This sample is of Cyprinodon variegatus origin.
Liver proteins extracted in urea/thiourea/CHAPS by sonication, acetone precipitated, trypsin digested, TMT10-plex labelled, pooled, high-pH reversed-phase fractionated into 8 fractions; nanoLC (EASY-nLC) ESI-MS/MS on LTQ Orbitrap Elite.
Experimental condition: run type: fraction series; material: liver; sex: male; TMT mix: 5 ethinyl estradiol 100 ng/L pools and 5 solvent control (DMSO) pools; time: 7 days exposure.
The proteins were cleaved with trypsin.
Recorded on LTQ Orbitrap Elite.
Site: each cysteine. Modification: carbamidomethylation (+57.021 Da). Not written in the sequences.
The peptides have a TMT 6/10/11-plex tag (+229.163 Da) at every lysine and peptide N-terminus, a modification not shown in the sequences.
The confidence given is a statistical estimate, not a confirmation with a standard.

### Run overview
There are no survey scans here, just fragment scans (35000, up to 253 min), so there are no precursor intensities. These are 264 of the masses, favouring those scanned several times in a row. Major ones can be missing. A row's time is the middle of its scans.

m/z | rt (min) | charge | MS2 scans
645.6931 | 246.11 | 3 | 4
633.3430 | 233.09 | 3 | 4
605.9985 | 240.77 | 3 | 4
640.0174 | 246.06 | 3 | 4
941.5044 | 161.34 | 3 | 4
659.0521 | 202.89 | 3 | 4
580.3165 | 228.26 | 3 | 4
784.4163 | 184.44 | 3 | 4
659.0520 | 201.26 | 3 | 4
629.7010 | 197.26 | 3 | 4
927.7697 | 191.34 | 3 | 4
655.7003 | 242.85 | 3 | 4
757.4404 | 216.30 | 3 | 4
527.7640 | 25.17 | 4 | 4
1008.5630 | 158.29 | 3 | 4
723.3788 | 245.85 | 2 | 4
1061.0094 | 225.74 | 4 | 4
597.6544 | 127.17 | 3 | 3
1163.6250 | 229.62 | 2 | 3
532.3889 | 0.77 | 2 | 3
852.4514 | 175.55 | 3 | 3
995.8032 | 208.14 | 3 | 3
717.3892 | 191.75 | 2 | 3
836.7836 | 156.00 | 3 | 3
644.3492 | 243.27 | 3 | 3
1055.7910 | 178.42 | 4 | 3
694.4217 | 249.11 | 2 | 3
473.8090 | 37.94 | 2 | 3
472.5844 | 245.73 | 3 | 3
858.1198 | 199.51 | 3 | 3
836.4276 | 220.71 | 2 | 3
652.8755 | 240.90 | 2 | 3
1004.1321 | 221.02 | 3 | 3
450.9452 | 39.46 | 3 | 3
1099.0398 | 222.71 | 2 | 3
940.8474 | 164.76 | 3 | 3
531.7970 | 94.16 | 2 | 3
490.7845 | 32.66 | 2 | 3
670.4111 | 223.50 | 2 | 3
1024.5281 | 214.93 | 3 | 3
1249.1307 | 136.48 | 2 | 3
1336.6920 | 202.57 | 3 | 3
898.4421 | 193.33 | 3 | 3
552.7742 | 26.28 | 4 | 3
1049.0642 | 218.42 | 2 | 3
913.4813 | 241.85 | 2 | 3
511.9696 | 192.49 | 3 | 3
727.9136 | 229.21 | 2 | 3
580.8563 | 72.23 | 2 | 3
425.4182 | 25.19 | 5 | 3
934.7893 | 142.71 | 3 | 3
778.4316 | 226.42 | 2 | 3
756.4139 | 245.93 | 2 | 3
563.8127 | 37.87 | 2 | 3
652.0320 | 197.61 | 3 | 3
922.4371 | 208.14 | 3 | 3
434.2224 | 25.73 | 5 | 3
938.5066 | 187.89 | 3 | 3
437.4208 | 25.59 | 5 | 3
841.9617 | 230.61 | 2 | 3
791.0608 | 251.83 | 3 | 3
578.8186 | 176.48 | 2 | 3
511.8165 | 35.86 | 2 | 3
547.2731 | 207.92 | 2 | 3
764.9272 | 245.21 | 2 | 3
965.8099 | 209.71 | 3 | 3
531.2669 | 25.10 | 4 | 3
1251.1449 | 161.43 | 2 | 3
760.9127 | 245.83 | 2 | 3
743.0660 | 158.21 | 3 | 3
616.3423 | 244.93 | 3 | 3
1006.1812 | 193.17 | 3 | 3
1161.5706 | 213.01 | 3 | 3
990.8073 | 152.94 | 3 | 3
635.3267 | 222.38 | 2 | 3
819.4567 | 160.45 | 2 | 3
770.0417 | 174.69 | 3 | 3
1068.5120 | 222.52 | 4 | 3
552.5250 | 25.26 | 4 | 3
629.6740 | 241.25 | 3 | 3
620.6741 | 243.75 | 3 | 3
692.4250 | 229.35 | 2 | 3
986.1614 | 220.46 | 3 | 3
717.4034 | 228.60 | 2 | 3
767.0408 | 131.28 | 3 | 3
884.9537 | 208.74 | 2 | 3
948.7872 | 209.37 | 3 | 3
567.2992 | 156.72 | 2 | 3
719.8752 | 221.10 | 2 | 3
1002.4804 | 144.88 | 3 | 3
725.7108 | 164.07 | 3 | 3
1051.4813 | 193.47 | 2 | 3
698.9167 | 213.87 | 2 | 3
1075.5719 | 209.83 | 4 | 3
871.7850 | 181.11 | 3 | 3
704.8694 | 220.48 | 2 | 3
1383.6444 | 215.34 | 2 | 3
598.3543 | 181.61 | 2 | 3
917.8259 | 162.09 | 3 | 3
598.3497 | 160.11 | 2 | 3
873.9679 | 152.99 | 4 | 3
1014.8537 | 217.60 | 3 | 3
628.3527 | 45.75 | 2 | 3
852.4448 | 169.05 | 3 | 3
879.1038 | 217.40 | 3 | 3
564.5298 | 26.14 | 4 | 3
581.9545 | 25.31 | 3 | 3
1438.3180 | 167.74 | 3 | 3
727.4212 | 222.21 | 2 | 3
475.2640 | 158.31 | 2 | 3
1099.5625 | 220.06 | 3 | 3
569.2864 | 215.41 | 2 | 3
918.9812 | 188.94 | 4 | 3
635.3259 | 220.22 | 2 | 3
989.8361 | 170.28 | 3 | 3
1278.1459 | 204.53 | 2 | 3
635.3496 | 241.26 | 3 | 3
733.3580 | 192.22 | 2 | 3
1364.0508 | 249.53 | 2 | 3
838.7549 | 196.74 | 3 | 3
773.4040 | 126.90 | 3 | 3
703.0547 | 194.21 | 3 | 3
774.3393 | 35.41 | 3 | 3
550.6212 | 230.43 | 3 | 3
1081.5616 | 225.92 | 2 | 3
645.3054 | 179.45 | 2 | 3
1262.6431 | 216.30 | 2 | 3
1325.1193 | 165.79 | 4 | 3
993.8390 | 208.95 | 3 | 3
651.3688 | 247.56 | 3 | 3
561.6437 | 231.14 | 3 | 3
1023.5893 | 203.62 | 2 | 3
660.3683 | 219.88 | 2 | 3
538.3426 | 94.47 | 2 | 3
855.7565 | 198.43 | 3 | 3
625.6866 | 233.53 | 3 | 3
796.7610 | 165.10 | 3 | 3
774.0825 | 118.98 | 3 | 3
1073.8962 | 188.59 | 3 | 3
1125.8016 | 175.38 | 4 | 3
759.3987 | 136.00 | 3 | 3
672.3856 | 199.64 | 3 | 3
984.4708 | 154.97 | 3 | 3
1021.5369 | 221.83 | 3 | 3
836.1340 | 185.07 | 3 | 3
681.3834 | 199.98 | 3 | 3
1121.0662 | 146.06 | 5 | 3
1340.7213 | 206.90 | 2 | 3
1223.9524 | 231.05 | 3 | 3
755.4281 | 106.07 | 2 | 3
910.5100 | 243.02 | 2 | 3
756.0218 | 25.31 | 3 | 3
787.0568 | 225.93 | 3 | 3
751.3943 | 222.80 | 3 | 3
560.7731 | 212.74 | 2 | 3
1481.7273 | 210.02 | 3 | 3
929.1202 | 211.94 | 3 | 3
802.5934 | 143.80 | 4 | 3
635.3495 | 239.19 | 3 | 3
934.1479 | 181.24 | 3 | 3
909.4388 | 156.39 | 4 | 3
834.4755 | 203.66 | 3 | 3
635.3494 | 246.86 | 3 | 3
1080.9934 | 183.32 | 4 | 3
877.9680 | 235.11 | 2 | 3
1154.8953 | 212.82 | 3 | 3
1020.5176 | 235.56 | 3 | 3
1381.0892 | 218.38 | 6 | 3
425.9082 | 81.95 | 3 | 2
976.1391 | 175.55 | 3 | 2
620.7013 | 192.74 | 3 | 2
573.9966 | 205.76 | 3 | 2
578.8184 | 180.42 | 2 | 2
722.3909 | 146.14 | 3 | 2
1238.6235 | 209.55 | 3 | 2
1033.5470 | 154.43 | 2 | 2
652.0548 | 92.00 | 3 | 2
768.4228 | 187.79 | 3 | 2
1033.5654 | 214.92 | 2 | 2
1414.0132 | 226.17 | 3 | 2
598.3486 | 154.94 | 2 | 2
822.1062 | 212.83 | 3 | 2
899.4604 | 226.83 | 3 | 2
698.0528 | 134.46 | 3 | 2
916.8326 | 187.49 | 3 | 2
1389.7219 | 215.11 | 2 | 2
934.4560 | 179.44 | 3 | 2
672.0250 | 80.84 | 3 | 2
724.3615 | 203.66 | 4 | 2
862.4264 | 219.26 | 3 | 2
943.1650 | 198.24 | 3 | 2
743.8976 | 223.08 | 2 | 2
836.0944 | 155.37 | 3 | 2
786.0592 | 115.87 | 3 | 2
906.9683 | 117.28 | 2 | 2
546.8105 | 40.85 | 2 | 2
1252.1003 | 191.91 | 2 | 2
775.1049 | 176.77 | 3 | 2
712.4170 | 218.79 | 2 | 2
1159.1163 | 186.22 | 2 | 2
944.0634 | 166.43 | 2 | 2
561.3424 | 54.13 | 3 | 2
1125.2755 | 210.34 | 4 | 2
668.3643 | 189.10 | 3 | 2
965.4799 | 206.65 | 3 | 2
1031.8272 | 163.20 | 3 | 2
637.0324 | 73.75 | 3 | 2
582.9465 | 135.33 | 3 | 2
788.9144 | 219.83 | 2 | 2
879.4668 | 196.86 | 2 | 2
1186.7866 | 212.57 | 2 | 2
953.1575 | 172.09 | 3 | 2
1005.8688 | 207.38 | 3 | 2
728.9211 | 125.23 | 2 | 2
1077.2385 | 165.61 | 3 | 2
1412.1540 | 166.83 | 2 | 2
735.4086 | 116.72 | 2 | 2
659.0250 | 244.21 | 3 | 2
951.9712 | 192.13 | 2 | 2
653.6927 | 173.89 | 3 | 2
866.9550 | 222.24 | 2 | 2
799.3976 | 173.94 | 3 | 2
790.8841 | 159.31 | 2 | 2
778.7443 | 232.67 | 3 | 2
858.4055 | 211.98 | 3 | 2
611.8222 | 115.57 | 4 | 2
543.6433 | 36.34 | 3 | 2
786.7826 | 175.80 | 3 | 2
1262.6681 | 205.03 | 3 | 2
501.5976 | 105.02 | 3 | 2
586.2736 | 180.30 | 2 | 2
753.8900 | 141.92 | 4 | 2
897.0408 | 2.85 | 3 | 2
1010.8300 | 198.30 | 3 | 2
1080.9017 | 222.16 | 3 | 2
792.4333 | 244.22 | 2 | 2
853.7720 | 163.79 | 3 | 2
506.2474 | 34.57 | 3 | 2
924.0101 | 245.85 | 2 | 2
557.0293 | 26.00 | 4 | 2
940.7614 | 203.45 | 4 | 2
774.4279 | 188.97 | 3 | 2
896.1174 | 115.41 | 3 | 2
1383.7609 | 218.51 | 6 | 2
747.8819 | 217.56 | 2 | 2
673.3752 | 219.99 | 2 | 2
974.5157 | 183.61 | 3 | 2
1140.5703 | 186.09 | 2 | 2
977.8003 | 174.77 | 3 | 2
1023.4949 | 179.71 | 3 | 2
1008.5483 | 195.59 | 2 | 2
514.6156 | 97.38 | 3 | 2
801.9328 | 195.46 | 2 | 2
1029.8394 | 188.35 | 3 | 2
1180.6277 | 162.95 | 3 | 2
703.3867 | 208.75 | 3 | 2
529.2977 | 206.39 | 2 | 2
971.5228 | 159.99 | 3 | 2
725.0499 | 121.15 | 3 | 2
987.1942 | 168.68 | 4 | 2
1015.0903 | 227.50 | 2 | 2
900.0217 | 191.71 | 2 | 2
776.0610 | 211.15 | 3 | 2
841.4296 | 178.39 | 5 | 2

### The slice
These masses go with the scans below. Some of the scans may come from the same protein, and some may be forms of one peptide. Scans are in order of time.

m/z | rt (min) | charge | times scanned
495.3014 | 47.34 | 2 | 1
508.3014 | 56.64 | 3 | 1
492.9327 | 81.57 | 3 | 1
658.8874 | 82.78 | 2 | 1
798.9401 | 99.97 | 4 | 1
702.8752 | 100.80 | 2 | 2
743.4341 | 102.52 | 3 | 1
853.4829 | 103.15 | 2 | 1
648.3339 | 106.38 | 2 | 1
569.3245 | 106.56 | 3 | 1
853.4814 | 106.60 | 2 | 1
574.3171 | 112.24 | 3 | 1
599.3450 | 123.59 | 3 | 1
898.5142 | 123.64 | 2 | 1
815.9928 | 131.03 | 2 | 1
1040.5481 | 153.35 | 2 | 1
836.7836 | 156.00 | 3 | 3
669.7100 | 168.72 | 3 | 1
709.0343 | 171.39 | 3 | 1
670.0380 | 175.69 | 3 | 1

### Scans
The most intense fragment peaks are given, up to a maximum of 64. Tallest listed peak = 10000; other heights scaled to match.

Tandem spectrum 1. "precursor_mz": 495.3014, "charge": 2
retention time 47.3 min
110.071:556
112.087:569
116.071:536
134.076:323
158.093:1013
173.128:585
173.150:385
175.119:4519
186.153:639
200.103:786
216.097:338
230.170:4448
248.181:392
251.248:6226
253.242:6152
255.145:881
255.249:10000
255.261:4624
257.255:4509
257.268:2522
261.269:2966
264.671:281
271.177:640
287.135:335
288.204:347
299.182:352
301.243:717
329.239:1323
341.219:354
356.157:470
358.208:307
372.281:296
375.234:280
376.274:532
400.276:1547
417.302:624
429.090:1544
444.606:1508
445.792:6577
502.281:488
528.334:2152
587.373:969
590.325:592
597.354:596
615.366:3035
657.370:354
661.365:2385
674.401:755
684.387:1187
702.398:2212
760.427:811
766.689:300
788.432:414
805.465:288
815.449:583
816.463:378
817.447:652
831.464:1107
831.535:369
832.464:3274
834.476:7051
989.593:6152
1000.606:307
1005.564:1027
Identified fragments:
175.119 → y1 +R
288.204 → y2 +I
375.234 → y3 +S
590.325 → y5 +QS
661.365 → y6 +A
329.239 → b1 +V
400.276 → b2 +A
528.334 → b3 +Q
615.366 → b4 +S
702.398 → b5 +S
158.093 → y1-NH3
271.177 → y2-NH3
358.208 → y3-NH3
597.354 → b4-H2O
684.387 → b5-H2O
301.243 → a1
372.281 → a2
587.373 → a4
674.401 → a5
989.593 → parent
287.135 → int(AQS)
112.087 → imm. R-NH3
230.170 → cleaved tag
Candidate: VAQSSIR (prob. 99%)
Protein: Iron-sulfur clusters transporter ABCB7, mitochondrial (A0A3Q2DCJ0)

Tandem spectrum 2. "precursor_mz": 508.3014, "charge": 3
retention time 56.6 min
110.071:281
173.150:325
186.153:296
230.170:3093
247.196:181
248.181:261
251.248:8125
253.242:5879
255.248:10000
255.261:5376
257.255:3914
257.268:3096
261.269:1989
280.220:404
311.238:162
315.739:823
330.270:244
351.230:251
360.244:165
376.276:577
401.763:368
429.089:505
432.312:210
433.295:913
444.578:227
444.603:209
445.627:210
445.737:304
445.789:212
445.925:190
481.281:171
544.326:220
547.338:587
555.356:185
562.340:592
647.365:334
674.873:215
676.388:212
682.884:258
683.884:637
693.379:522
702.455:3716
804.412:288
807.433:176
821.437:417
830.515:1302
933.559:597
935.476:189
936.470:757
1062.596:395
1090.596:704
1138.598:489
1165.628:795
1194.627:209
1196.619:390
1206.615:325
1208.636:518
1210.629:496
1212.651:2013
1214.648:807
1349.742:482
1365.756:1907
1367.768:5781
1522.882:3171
Identified fragments:
376.276 → y1 +K
433.295 → y2 +G
562.340 → y3 +E
693.379 → y4 +M
821.437 → y5 +Q
936.470 → y6 +D
702.455 → b2 +KD
830.515 → b3 +Q
481.281 → b4++ +M
1090.596 → b5 +E
544.326 → y3-H2O
804.412 → y5-NH3
1062.596 → a5
1522.882 → parent
230.170 → cleaved tag
Candidate: KDQMEGK (prob. 90%)
Protein: PurE domain-containing protein (A0A3Q2CUQ0)

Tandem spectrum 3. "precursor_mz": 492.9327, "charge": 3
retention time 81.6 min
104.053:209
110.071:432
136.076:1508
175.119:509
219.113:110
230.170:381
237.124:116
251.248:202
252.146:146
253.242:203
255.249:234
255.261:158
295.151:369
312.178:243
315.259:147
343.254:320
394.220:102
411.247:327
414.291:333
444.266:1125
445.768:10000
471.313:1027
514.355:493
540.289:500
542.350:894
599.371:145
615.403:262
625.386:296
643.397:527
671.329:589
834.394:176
Identified fragments:
175.119 → y1 +R
312.178 → y2 +H
411.247 → y3 +V
540.289 → y4 +E
671.329 → y5 +M
834.394 → y6 +Y
343.254 → b1 +L
414.291 → b2 +A
471.313 → b3 +G
542.350 → b4 +A
643.397 → b5 +T
295.151 → y2-NH3
394.220 → y3-NH3
625.386 → b5-H2O
315.259 → a1
514.355 → a4
615.403 → a5
104.053 → imm. M
110.071 → imm. H
136.076 → imm. Y
230.170 → cleaved tag
Candidate: LAGATYMEVHR (prob. 99%)
Protein: Probable imidazolonepropionase (A0A3Q2FY18)

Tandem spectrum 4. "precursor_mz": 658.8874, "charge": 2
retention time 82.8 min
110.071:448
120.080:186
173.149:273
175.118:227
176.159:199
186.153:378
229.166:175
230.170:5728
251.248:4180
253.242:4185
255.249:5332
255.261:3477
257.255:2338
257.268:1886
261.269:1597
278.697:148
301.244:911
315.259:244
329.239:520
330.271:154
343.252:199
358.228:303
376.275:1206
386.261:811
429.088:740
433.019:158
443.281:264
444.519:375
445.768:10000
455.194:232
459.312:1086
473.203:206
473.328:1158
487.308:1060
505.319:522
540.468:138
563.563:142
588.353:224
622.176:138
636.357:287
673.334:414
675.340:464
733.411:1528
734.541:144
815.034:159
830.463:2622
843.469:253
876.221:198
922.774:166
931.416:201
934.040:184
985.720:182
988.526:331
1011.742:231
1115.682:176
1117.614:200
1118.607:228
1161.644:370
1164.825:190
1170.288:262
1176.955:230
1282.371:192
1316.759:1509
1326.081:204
Identified fragments:
376.275 → y1 +K
505.319 → y2 +E
636.357 → y3 +M
733.411 → y4 +P
830.463 → y5 +P
988.526 → y7 +GT
329.239 → b1 +V
386.261 → b2 +G
487.308 → b3 +T
301.244 → a1
459.312 → a3
1316.759 → parent
230.170 → cleaved tag
Candidate: VGTPPMEK (prob. 99%)
Protein: Trifunctional enzyme subunit beta, mitochondrial (A0A3Q2EGP0)

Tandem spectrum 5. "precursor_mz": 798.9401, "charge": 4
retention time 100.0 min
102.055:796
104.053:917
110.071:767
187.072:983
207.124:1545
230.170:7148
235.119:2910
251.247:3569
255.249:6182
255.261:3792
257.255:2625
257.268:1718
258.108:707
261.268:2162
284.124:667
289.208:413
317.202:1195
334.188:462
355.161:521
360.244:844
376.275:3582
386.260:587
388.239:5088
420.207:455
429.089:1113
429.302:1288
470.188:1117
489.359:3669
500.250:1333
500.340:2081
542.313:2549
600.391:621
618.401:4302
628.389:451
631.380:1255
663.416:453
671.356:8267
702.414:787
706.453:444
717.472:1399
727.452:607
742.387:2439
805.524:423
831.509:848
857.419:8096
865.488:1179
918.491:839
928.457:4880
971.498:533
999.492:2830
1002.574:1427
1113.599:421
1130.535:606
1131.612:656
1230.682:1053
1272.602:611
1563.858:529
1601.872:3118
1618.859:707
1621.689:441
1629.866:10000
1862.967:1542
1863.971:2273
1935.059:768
Identified fragments:
376.275 → y1 +K
489.359 → y2 +L
618.401 → y3 +E
717.472 → y4 +V
831.509 → y5 +N
1002.574 → y7 +GN
1131.612 → y8 +E
1230.682 → y9 +V
1563.858 → y12 +PHV
317.202 → b1 +S
388.239 → b2 +A
542.313 → b4 +PG
671.356 → b5 +E
742.387 → b6 +A
857.419 → b7 +D
928.457 → b8 +A
999.492 → b9 +A
1130.535 → b10 +M
1272.602 → b12 +AA
1629.866 → b13 +K
1863.971 → b15 +PH
600.391 → y3-H2O
1113.599 → y8-H2O
289.208 → a1
360.244 → a2
971.498 → a9
1601.872 → a13
187.072 → int(GE)
207.124 → int(PH-CO)
235.119 → int(PH)
258.108 → int(GEA)
284.124 → int(PGE)
334.188 → int(PHV)
355.161 → int(APGE)
429.302 → int(AK)
470.188 → int(PGEAD)
500.340 → int(AAK)
631.380 → int(MAAK)
663.416 → int(AKPH)
102.055 → imm. E
104.053 → imm. M
110.071 → imm. H
230.170 → cleaved tag
Candidate: SAPGEADAAMAAKPHVVEGNNVELK (prob. 99%)
Protein: RRM domain-containing protein (A0A3Q2DX40)

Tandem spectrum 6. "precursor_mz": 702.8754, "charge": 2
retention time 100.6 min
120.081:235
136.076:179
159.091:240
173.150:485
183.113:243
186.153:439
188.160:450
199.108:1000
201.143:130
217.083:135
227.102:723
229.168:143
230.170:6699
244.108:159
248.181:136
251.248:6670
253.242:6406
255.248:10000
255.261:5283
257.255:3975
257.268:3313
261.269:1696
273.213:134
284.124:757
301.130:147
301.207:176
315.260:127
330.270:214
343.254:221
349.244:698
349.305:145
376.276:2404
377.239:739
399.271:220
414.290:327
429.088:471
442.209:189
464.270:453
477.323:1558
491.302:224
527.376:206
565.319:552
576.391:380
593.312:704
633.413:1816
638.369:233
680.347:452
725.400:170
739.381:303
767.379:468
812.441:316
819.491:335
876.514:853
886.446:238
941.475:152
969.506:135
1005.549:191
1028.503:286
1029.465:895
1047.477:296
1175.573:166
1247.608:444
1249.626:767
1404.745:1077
Identified fragments:
376.276 → y1 +K
491.302 → y2 +D
638.369 → y3 +F
725.400 → y4 +S
812.441 → y5 +S
941.475 → y6 +E
1028.503 → y7 +S
377.239 → b1 +F
464.270 → b2 +S
593.312 → b3 +E
680.347 → b4 +S
767.379 → b5 +S
1029.465 → b7 +FD
349.244 → a1
565.319 → a3
739.381 → a5
1404.745 → parent
120.081 → imm. F
230.170 → cleaved tag
Candidate: FSESSFDK (prob. 90%)
Protein: Probable imidazolonepropionase (A0A3Q2FY18)

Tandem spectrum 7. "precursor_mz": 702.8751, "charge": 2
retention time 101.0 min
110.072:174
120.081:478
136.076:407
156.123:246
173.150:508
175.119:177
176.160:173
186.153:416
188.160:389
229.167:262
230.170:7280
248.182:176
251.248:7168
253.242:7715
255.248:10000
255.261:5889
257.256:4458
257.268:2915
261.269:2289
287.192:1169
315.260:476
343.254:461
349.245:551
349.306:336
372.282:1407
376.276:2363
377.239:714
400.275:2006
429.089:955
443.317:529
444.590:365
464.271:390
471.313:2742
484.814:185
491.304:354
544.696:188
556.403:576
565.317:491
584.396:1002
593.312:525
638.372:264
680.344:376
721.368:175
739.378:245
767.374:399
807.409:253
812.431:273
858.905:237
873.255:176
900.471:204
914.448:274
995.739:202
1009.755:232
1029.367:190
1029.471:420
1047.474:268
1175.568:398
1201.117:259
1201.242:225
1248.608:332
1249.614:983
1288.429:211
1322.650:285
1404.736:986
Same precursor as scan 6 and at about the same time. Shared peaks include scan 6's b3, b4, b5, b7, y1, y2, y3 and y5.
Identified fragments:
376.276 → y1 +K
491.304 → y2 +D
638.372 → y3 +F
812.431 → y5 +SS
377.239 → b1 +F
464.271 → b2 +S
593.312 → b3 +E
680.344 → b4 +S
767.374 → b5 +S
914.448 → b6 +F
1029.471 → b7 +D
349.245 → a1
565.317 → a3
739.378 → a5
1404.736 → parent
120.081 → imm. F
230.170 → cleaved tag
Candidate: FSESSFDK (prob. 90%)
Protein: Probable imidazolonepropionase (A0A3Q2FY18)

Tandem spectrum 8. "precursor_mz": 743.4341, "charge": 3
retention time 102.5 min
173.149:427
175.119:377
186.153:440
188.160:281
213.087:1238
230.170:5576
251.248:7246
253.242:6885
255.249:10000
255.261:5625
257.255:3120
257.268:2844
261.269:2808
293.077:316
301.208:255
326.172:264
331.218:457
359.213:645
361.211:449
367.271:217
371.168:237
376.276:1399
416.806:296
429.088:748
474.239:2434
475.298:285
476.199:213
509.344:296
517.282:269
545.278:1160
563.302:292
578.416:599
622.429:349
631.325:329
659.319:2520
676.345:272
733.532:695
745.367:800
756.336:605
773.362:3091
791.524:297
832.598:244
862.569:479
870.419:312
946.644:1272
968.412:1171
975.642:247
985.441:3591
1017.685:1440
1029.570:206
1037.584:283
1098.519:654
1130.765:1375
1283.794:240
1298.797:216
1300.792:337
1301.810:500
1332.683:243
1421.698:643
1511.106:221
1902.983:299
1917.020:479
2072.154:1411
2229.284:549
Identified fragments:
376.276 → y1 +K
733.532 → y2 +K
367.271 → y2++
832.598 → y3 +V
416.806 → y3++
946.644 → y4 +N
1017.685 → y5 +A
509.344 → y5++
1130.765 → y6 +L
622.429 → y7++ +I
359.213 → b1 +E
474.239 → b2 +D
545.278 → b3 +A
659.319 → b4 +N
773.362 → b5 +N
870.419 → b6 +P
985.441 → b7 +D
1098.519 → b8 +I
756.336 → b5-NH3
968.412 → b7-NH3
331.218 → a1
517.282 → a3
631.325 → a4
745.367 → a5
326.172 → int(PDI)
230.170 → cleaved tag
Candidate: EDANNPDILANVKK (prob. 99%)
Protein: RRM domain-containing protein (A0A3Q2DX40)

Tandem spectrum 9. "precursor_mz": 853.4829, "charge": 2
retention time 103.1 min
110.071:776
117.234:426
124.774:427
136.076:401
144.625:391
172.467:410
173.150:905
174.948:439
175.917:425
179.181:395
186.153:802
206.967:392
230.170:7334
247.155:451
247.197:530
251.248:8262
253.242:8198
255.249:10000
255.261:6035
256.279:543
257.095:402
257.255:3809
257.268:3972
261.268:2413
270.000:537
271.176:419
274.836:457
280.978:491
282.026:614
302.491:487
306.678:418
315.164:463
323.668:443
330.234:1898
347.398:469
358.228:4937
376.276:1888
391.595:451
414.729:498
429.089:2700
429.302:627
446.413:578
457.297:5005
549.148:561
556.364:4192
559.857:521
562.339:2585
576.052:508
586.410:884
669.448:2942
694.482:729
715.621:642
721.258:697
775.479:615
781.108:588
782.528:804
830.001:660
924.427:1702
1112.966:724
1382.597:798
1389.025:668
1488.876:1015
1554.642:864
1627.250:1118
Identified fragments:
376.276 → y1 +K
562.339 → y3 +GE
924.427 → y6 +CSN[Deamidated]
358.228 → b1 +Q
457.297 → b2 +V
556.364 → b3 +V
669.448 → b4 +L
782.528 → b5 +I
330.234 → a1
429.302 → a2
230.170 → cleaved tag
Candidate: QVVLICSN[Deamidated]GEK (prob. 90%)
Protein: Probable imidazolonepropionase (A0A3Q2FY18)

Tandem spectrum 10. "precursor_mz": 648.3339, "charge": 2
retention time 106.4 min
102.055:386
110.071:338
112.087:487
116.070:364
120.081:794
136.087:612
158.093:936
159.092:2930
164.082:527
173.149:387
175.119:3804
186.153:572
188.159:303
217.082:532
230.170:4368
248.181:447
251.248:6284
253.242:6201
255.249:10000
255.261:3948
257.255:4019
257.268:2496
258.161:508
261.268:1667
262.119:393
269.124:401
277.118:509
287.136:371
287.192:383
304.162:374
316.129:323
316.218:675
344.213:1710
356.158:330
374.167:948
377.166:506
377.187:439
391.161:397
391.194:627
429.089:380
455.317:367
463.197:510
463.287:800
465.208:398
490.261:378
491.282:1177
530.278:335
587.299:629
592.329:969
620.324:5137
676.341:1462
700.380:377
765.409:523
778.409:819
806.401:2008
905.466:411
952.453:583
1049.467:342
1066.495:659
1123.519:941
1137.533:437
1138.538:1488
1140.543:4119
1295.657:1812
Identified fragments:
175.119 → y1 +R
304.162 → y2 +E
391.194 → y3 +S
490.261 → y4 +V
676.341 → y5 +W
952.453 → y7 +FE
344.213 → b1 +N
491.282 → b2 +F
620.324 → b3 +E
806.401 → b4 +W
905.466 → b5 +V
158.093 → y1-NH3
287.136 → y2-NH3
374.167 → y3-NH3
316.218 → a1
463.287 → a2
592.329 → a3
778.409 → a4
1295.657 → parent
463.197 → int(FEW)
102.055 → imm. E
112.087 → imm. R-NH3
120.081 → imm. F
159.092 → imm. W
230.170 → cleaved tag
Candidate: NFEWVSER (prob. 99%)
Protein: PurE domain-containing protein (A0A3Q2CUQ0)

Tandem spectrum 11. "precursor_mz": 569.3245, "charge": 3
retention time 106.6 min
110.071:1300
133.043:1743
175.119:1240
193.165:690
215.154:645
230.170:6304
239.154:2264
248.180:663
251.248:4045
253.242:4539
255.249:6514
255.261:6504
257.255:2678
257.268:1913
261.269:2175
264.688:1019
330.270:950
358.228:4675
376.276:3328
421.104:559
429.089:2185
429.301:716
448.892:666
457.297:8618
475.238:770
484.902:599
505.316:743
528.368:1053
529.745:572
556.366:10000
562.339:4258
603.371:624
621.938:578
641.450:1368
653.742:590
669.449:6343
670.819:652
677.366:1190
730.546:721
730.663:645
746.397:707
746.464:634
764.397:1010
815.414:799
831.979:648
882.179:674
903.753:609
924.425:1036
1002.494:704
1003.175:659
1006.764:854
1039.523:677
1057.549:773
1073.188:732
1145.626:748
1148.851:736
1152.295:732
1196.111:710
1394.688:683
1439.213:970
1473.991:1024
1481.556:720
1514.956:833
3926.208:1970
Same neutral mass as scan 9, at another charge, but 3 min later. Shared peaks include that scan's b1, b2, b3, b4, y1, y3 and y6.
Identified fragments:
376.276 → y1 +K
505.316 → y2 +E
562.339 → y3 +G
677.366 → y4 +N[Deamidated]
764.397 → y5 +S
924.425 → y6 +C
358.228 → b1 +Q
457.297 → b2 +V
556.366 → b3 +V
669.449 → b4 +L
429.301 → a2
528.368 → a3
641.450 → a4
133.043 → imm. C(cam)
230.170 → cleaved tag
Candidate: QVVLICSN[Deamidated]GEK (prob. 99%)
Protein: Probable imidazolonepropionase (A0A3Q2FY18)

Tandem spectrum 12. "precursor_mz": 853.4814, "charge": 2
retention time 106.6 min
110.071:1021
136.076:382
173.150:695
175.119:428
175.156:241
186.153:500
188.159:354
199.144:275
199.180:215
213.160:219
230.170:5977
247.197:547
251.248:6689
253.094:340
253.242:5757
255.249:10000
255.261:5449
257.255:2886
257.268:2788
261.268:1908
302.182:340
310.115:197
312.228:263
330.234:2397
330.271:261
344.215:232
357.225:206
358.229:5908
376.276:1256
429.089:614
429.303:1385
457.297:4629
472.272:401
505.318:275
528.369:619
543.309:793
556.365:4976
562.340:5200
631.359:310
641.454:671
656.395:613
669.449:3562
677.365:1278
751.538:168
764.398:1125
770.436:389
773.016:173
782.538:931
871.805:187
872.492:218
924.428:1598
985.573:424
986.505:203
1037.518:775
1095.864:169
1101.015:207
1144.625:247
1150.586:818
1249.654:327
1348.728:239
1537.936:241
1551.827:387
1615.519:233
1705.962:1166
Same precursor as scan 9, but 3 min later. The peaks in common include scan 9's b1, b2, b3, b4, b5, y1, y3 and y6.
Identified fragments:
376.276 → y1 +K
505.318 → y2 +E
562.340 → y3 +G
677.365 → y4 +N[Deamidated]
764.398 → y5 +S
924.428 → y6 +C
1037.518 → y7 +I
1249.654 → y9 +VL
1348.728 → y10 +V
358.229 → b1 +Q
457.297 → b2 +V
556.365 → b3 +V
669.449 → b4 +L
782.538 → b5 +I
1144.625 → b8 +CSN[Deamidated]
330.234 → a1
429.303 → a2
528.369 → a3
641.454 → a4
1705.962 → parent
199.144 → int(VV)
213.160 → int(VL)
312.228 → int(VVL)
230.170 → cleaved tag
Candidate: QVVLICSN[Deamidated]GEK (prob. 99%)
Protein: Probable imidazolonepropionase (A0A3Q2FY18)

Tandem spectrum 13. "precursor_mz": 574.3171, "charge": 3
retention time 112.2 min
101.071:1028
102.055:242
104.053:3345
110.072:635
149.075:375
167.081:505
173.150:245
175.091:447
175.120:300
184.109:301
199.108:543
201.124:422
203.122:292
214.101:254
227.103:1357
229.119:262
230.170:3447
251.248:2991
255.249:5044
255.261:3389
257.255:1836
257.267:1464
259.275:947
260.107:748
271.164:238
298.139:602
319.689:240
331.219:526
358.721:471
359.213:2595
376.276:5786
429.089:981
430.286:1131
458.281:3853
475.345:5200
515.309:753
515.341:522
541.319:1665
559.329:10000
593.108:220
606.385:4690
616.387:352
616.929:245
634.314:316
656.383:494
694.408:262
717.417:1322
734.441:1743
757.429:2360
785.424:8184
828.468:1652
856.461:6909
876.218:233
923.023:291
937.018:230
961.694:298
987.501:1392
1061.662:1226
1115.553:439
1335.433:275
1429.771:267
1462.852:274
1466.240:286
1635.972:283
Identified fragments:
376.276 → y1 +K
475.345 → y2 +V
606.385 → y3 +M
734.441 → y4 +Q
359.213 → b1 +E
458.281 → b2 +V
559.329 → b3 +T
656.383 → b4 +P
785.424 → b5 +E
856.461 → b6 +A
987.501 → b7 +M
1115.553 → b8 +Q
717.417 → y4-NH3
541.319 → b3-H2O
331.219 → a1
430.286 → a2
757.429 → a5
828.468 → a6
199.108 → int(TP)
201.124 → int(VT)
227.103 → int(PE)
260.107 → int(MQ)
298.139 → int(PEA)
101.071 → imm. Q
102.055 → imm. E
104.053 → imm. M
230.170 → cleaved tag
Candidate: EVTPEAMQMVK (prob. 99%)
Protein: PurE domain-containing protein (A0A3Q2CUQ0)

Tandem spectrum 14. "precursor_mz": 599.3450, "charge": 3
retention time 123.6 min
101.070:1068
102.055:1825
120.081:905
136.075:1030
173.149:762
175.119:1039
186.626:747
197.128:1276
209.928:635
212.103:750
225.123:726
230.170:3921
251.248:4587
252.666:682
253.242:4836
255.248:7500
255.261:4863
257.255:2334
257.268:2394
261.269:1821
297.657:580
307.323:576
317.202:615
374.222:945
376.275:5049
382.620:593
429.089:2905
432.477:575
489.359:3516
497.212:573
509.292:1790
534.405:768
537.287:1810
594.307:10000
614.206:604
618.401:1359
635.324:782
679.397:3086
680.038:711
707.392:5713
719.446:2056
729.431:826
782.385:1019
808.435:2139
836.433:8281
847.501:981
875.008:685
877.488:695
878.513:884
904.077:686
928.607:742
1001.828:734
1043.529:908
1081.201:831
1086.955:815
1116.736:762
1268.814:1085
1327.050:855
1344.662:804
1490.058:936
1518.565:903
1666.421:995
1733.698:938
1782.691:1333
Identified fragments:
376.275 → y1 +K
489.359 → y2 +L
618.401 → y3 +E
719.446 → y4 +T
847.501 → y5 +Q
317.202 → b1 +S
374.222 → b2 +G
537.287 → b3 +Y
594.307 → b4 +G
707.392 → b5 +L
836.433 → b6 +E
509.292 → a3
679.397 → a5
808.435 → a6
101.070 → imm. Q
102.055 → imm. E
136.075 → imm. Y
230.170 → cleaved tag
Candidate: SGYGLELQTELK (prob. 99%)
Protein: Probable imidazolonepropionase (A0A3Q2FY18)

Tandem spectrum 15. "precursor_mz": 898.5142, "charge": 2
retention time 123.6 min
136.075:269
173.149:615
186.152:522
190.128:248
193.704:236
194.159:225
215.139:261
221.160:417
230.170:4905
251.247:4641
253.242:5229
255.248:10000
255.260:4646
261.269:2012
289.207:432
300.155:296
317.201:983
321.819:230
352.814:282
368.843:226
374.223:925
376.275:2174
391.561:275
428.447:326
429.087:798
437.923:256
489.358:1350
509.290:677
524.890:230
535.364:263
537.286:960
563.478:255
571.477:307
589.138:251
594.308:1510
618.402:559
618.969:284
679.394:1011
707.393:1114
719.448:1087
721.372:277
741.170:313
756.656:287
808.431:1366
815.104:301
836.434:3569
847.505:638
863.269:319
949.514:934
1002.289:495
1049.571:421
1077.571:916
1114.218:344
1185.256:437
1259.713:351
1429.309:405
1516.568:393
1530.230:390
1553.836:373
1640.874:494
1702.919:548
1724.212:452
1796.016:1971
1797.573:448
The same neutral mass as scan 14, at another charge and at about the same time. Shared peaks include scan 14's b4, b5, b6, y1, y2, y3, y4 and y5.
Identified fragments:
376.275 → y1 +K
489.358 → y2 +L
618.402 → y3 +E
719.448 → y4 +T
847.505 → y5 +Q
317.201 → b1 +S
374.223 → b2 +G
537.286 → b3 +Y
594.308 → b4 +G
707.393 → b5 +L
836.434 → b6 +E
949.514 → b7 +L
1077.571 → b8 +Q
289.207 → a1
509.290 → a3
679.394 → a5
1796.016 → parent
300.155 → int(GLE)
136.075 → imm. Y
230.170 → cleaved tag
Candidate: SGYGLELQTELK (prob. 99%)
Protein: Probable imidazolonepropionase (A0A3Q2FY18)

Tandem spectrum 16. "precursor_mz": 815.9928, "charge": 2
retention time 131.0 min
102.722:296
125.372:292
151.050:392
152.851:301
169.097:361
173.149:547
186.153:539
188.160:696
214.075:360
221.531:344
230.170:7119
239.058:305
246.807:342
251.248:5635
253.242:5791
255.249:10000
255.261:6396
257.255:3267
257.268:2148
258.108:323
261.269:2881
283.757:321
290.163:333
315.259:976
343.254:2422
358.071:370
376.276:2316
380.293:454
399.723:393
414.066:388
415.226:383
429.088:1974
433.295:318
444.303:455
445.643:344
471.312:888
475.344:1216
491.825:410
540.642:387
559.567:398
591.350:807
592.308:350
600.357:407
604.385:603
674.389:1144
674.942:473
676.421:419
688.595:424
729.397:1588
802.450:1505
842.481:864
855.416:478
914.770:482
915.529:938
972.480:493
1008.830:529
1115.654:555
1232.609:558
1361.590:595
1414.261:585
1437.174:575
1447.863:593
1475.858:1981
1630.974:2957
Identified fragments:
376.276 → y1 +K
475.344 → y2 +V
676.421 → y4 +NS
343.254 → b1 +L
471.312 → b2 +Q
600.357 → b3 +E
729.397 → b4 +E
842.481 → b5 +I
315.259 → a1
1630.974 → parent
230.170 → cleaved tag
Candidate: LQEEILNSVK (prob. 90%)
Protein: Iron-sulfur clusters transporter ABCB7, mitochondrial (A0A3Q2DCJ0)
Probable second peptide in the scan: LTTEQLLEVK, 2+, precursor 816.50. Ions: b2 444.303, y3 604.385, b4 674.389, b5 802.450, b6 915.529

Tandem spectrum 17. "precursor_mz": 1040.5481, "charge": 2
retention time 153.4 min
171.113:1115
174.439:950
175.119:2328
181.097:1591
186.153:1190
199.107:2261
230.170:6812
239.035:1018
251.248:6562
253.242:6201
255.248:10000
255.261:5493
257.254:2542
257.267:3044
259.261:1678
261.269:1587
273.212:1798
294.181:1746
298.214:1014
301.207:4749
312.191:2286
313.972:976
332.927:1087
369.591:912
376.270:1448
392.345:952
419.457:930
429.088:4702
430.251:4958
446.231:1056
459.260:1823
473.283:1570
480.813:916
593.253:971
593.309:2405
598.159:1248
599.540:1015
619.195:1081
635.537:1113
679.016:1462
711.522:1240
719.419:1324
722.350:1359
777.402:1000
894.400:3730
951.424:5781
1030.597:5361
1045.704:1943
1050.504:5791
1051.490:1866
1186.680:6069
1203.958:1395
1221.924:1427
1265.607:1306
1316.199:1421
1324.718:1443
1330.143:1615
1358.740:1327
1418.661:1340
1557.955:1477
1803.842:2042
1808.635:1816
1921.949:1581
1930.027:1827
Identified fragments:
175.119 → y1 +R
473.283 → y5
719.419 → y7 +FV
1030.597 → y10 +PTI
1186.680 → y12 +GV
1358.740 → y14 +GD
301.207 → b1 +A
430.251 → b2 +E
593.309 → b3 +Y
722.350 → b4 +E
894.400 → b6 +GD
951.424 → b7 +G
1050.504 → b8 +V
273.212 → a1
294.181 → int(PTI-H2O)
312.191 → int(PTI)
459.260 → int(PTIF)
230.170 → cleaved tag
Candidate: AEYEGDGVPTIFVAVAGR (prob. 99%)
Protein: PurE domain-containing protein (A0A3Q2CUQ0)

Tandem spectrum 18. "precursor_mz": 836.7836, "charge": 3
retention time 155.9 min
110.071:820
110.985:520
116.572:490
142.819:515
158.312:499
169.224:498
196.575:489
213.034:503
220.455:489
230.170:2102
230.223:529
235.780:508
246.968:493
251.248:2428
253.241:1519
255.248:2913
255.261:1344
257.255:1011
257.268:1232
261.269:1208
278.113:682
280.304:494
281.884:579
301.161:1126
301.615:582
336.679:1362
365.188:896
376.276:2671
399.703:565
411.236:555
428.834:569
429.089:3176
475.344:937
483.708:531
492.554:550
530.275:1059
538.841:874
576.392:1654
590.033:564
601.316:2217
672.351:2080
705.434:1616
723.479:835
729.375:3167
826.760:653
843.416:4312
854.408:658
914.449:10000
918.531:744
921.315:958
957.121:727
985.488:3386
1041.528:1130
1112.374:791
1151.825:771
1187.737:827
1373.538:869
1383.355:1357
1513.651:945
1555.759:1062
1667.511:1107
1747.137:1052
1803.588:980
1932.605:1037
Identified fragments:
376.276 → y1 +K
475.344 → y2 +V
576.392 → y3 +T
705.434 → y4 +E
530.275 → b3 +ADN
601.316 → b4 +A
672.351 → b5 +A
729.375 → b6 +G
843.416 → b7 +N
914.449 → b8 +A
985.488 → b9 +A
230.170 → cleaved tag
Candidate: ADNAAGNAAIDSLLNYETVK (prob. 99%)
Protein: Iron-sulfur clusters transporter ABCB7, mitochondrial (A0A3Q2DCJ0)

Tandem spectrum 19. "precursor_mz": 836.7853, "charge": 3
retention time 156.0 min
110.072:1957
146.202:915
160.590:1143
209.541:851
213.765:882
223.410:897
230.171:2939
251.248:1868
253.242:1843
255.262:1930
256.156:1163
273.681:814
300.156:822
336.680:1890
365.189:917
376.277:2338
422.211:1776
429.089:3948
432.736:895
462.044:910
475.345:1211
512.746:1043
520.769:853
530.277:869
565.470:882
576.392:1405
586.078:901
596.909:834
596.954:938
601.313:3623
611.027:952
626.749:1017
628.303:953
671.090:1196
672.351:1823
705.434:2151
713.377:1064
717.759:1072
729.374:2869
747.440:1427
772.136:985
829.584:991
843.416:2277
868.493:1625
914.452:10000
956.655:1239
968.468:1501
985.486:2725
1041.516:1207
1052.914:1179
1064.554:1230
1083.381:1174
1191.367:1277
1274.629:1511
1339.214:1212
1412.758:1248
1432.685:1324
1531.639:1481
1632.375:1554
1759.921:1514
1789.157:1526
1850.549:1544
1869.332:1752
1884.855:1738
The same precursor as scan 18 and at about the same time. Shared peaks include that scan's b6, b7, b8, b9, y1, y2, y3 and y4.
Identified fragments:
376.277 → y1 +K
475.345 → y2 +V
576.392 → y3 +T
705.434 → y4 +E
868.493 → y5 +Y
530.277 → b3 +ADN
601.313 → b4 +A
672.351 → b5 +A
729.374 → b6 +G
843.416 → b7 +N
914.452 → b8 +A
985.486 → b9 +A
968.468 → b9-NH3
300.156 → int(AID)
230.171 → cleaved tag
Candidate: ADNAAGNAAIDSLLNYETVK (prob. 99%)
Protein: Iron-sulfur clusters transporter ABCB7, mitochondrial (A0A3Q2DCJ0)

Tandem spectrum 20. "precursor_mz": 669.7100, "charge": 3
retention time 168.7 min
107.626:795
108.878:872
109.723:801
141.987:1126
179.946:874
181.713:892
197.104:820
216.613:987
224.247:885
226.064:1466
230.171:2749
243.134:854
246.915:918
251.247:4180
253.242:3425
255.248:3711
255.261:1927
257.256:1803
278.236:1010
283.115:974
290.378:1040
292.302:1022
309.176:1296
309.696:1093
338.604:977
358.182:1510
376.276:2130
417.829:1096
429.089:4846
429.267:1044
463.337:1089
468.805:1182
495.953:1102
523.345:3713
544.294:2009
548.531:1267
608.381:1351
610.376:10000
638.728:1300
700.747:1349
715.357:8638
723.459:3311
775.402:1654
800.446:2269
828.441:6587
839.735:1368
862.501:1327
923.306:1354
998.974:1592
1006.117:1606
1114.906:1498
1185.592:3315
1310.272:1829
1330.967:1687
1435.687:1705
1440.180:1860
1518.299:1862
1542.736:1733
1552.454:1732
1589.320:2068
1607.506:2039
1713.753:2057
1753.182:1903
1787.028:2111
Identified fragments:
376.276 → y1 +K
523.345 → y2 +F
610.376 → y3 +S
723.459 → y4 +I
429.267 → b2 +AQ
544.294 → b3 +D
715.357 → b5 +NG
828.441 → b6 +L
1185.592 → b9 +LED
800.446 → a6
230.171 → cleaved tag
Candidate: AQDNGLLEDVISFK (prob. 99%)
Protein: Trifunctional enzyme subunit beta, mitochondrial (A0A3Q2EGP0)

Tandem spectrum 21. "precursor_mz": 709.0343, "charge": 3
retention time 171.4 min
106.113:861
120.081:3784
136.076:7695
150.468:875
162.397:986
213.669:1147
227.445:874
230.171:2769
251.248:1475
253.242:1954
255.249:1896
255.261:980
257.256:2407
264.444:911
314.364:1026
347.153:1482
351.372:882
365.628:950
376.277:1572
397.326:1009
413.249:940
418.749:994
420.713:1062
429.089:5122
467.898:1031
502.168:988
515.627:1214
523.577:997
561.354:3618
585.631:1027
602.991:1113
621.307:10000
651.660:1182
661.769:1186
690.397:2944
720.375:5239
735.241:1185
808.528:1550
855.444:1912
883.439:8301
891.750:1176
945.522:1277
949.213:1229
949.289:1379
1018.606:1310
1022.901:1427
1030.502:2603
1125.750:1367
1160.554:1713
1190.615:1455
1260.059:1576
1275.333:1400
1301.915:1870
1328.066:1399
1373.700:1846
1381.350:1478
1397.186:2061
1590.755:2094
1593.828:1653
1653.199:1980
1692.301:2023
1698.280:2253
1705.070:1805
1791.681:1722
Identified fragments:
376.277 → y1 +K
561.354 → y3 +GQ
690.397 → y4 +E
621.307 → b3 +FED
720.375 → b4 +V
883.439 → b5 +Y
1030.502 → b6 +F
855.444 → a5
120.081 → imm. F
136.076 → imm. Y
230.171 → cleaved tag
Candidate: FEDVYFEYLEGQK (prob. 99%)
Protein: Iron-sulfur clusters transporter ABCB7, mitochondrial (A0A3Q2DCJ0)

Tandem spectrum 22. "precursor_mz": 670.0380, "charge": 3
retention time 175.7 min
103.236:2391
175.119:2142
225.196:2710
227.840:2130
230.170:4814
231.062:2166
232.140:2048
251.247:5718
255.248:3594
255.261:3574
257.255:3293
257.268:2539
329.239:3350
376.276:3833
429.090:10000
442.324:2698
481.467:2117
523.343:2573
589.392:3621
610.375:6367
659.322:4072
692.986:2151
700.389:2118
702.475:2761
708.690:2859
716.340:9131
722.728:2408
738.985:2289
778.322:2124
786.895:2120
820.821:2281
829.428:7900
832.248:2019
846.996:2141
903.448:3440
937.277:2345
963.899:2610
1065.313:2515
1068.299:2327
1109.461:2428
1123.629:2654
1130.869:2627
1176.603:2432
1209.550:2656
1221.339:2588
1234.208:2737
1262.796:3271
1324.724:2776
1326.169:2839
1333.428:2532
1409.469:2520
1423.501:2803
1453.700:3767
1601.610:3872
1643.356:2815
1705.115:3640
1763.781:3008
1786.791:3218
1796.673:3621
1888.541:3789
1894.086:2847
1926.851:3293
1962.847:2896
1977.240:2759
Compared with scan 20, this peptide measures about 0.98 Da heavier. Recurring here: that scan's y1, y2 and y3. Shifted by that mass: that scan's b5 to 716.340, b6 to 829.428.
Identified fragments:
376.276 → y1 +K
523.343 → y2 +F
610.375 → y3 +S
659.322 → b4
716.340 → b5 +G
829.428 → b6 +L
230.170 → cleaved tag
Candidate: AQDN[Deamidated]GLLEDVISFK (prob. 80%)
Protein: Trifunctional enzyme subunit beta, mitochondrial (A0A3Q2EGP0), if the peptide is right

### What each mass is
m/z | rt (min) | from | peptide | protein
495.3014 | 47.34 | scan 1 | VAQSSIR | Iron-sulfur clusters transporter ABCB7, mitochondrial (A0A3Q2DCJ0)
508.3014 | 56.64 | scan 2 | KDQMEGK | PurE domain-containing protein (A0A3Q2CUQ0)
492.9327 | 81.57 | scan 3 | LAGATYMEVHR | Probable imidazolonepropionase (A0A3Q2FY18)
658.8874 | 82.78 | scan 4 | VGTPPMEK | Trifunctional enzyme subunit beta, mitochondrial (A0A3Q2EGP0)
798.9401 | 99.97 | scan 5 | SAPGEADAAMAAKPHVVEGNNVELK | RRM domain-containing protein (A0A3Q2DX40)
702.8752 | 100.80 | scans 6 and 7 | FSESSFDK | Probable imidazolonepropionase (A0A3Q2FY18)
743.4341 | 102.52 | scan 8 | EDANNPDILANVKK | RRM domain-containing protein (A0A3Q2DX40)
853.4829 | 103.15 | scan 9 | QVVLICSN[Deamidated]GEK | Probable imidazolonepropionase (A0A3Q2FY18)
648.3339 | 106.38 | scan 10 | NFEWVSER | PurE domain-containing protein (A0A3Q2CUQ0)
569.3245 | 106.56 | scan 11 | QVVLICSN[Deamidated]GEK | Probable imidazolonepropionase (A0A3Q2FY18)
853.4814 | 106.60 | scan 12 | QVVLICSN[Deamidated]GEK | Probable imidazolonepropionase (A0A3Q2FY18)
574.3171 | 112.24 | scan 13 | EVTPEAMQMVK | PurE domain-containing protein (A0A3Q2CUQ0)
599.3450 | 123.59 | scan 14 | SGYGLELQTELK | Probable imidazolonepropionase (A0A3Q2FY18)
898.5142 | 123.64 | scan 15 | SGYGLELQTELK | Probable imidazolonepropionase (A0A3Q2FY18)
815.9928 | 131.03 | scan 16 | LQEEILNSVK | Iron-sulfur clusters transporter ABCB7, mitochondrial (A0A3Q2DCJ0)
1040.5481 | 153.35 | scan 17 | AEYEGDGVPTIFVAVAGR | PurE domain-containing protein (A0A3Q2CUQ0)
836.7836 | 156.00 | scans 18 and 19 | ADNAAGNAAIDSLLNYETVK | Iron-sulfur clusters transporter ABCB7, mitochondrial (A0A3Q2DCJ0)
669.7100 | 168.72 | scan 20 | AQDNGLLEDVISFK | Trifunctional enzyme subunit beta, mitochondrial (A0A3Q2EGP0)
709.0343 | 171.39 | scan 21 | FEDVYFEYLEGQK | Iron-sulfur clusters transporter ABCB7, mitochondrial (A0A3Q2DCJ0)
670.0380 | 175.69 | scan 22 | AQDN[Deamidated]GLLEDVISFK (uncertain) | Trifunctional enzyme subunit beta, mitochondrial (A0A3Q2EGP0), if the peptide is right

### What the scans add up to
- Scans 1, 16, 18, 19 and 21: 4 peptides of Iron-sulfur clusters transporter ABCB7, mitochondrial (A0A3Q2DCJ0). These scans cover residues 210-216, 318-337, 467-479 and 732-741 of its 748 residues.
- Scans 2, 10, 13 and 17: 4 peptides of PurE domain-containing protein (A0A3Q2CUQ0). These scans cover residues 649-655, 838-848, 850-857 and 916-933 of its 1027 residues.
- Scans 3, 6, 7, 9, 11, 12, 14 and 15: 4 peptides of Probable imidazolonepropionase (A0A3Q2FY18). These scans cover residues 14-24, 63-70, 104-114 and 157-168 of its 400 residues.
- Scans 4 and 20: 2 peptides of Trifunctional enzyme subunit beta, mitochondrial (A0A3Q2EGP0). These scans cover residues 194-207 and 274-281 of its 339 residues. Scan 22 may belong here too.
- Scans 5 and 8: 2 peptides of RRM domain-containing protein (A0A3Q2DX40). These scans cover residues 55-79 and 85-98 of its 232 residues.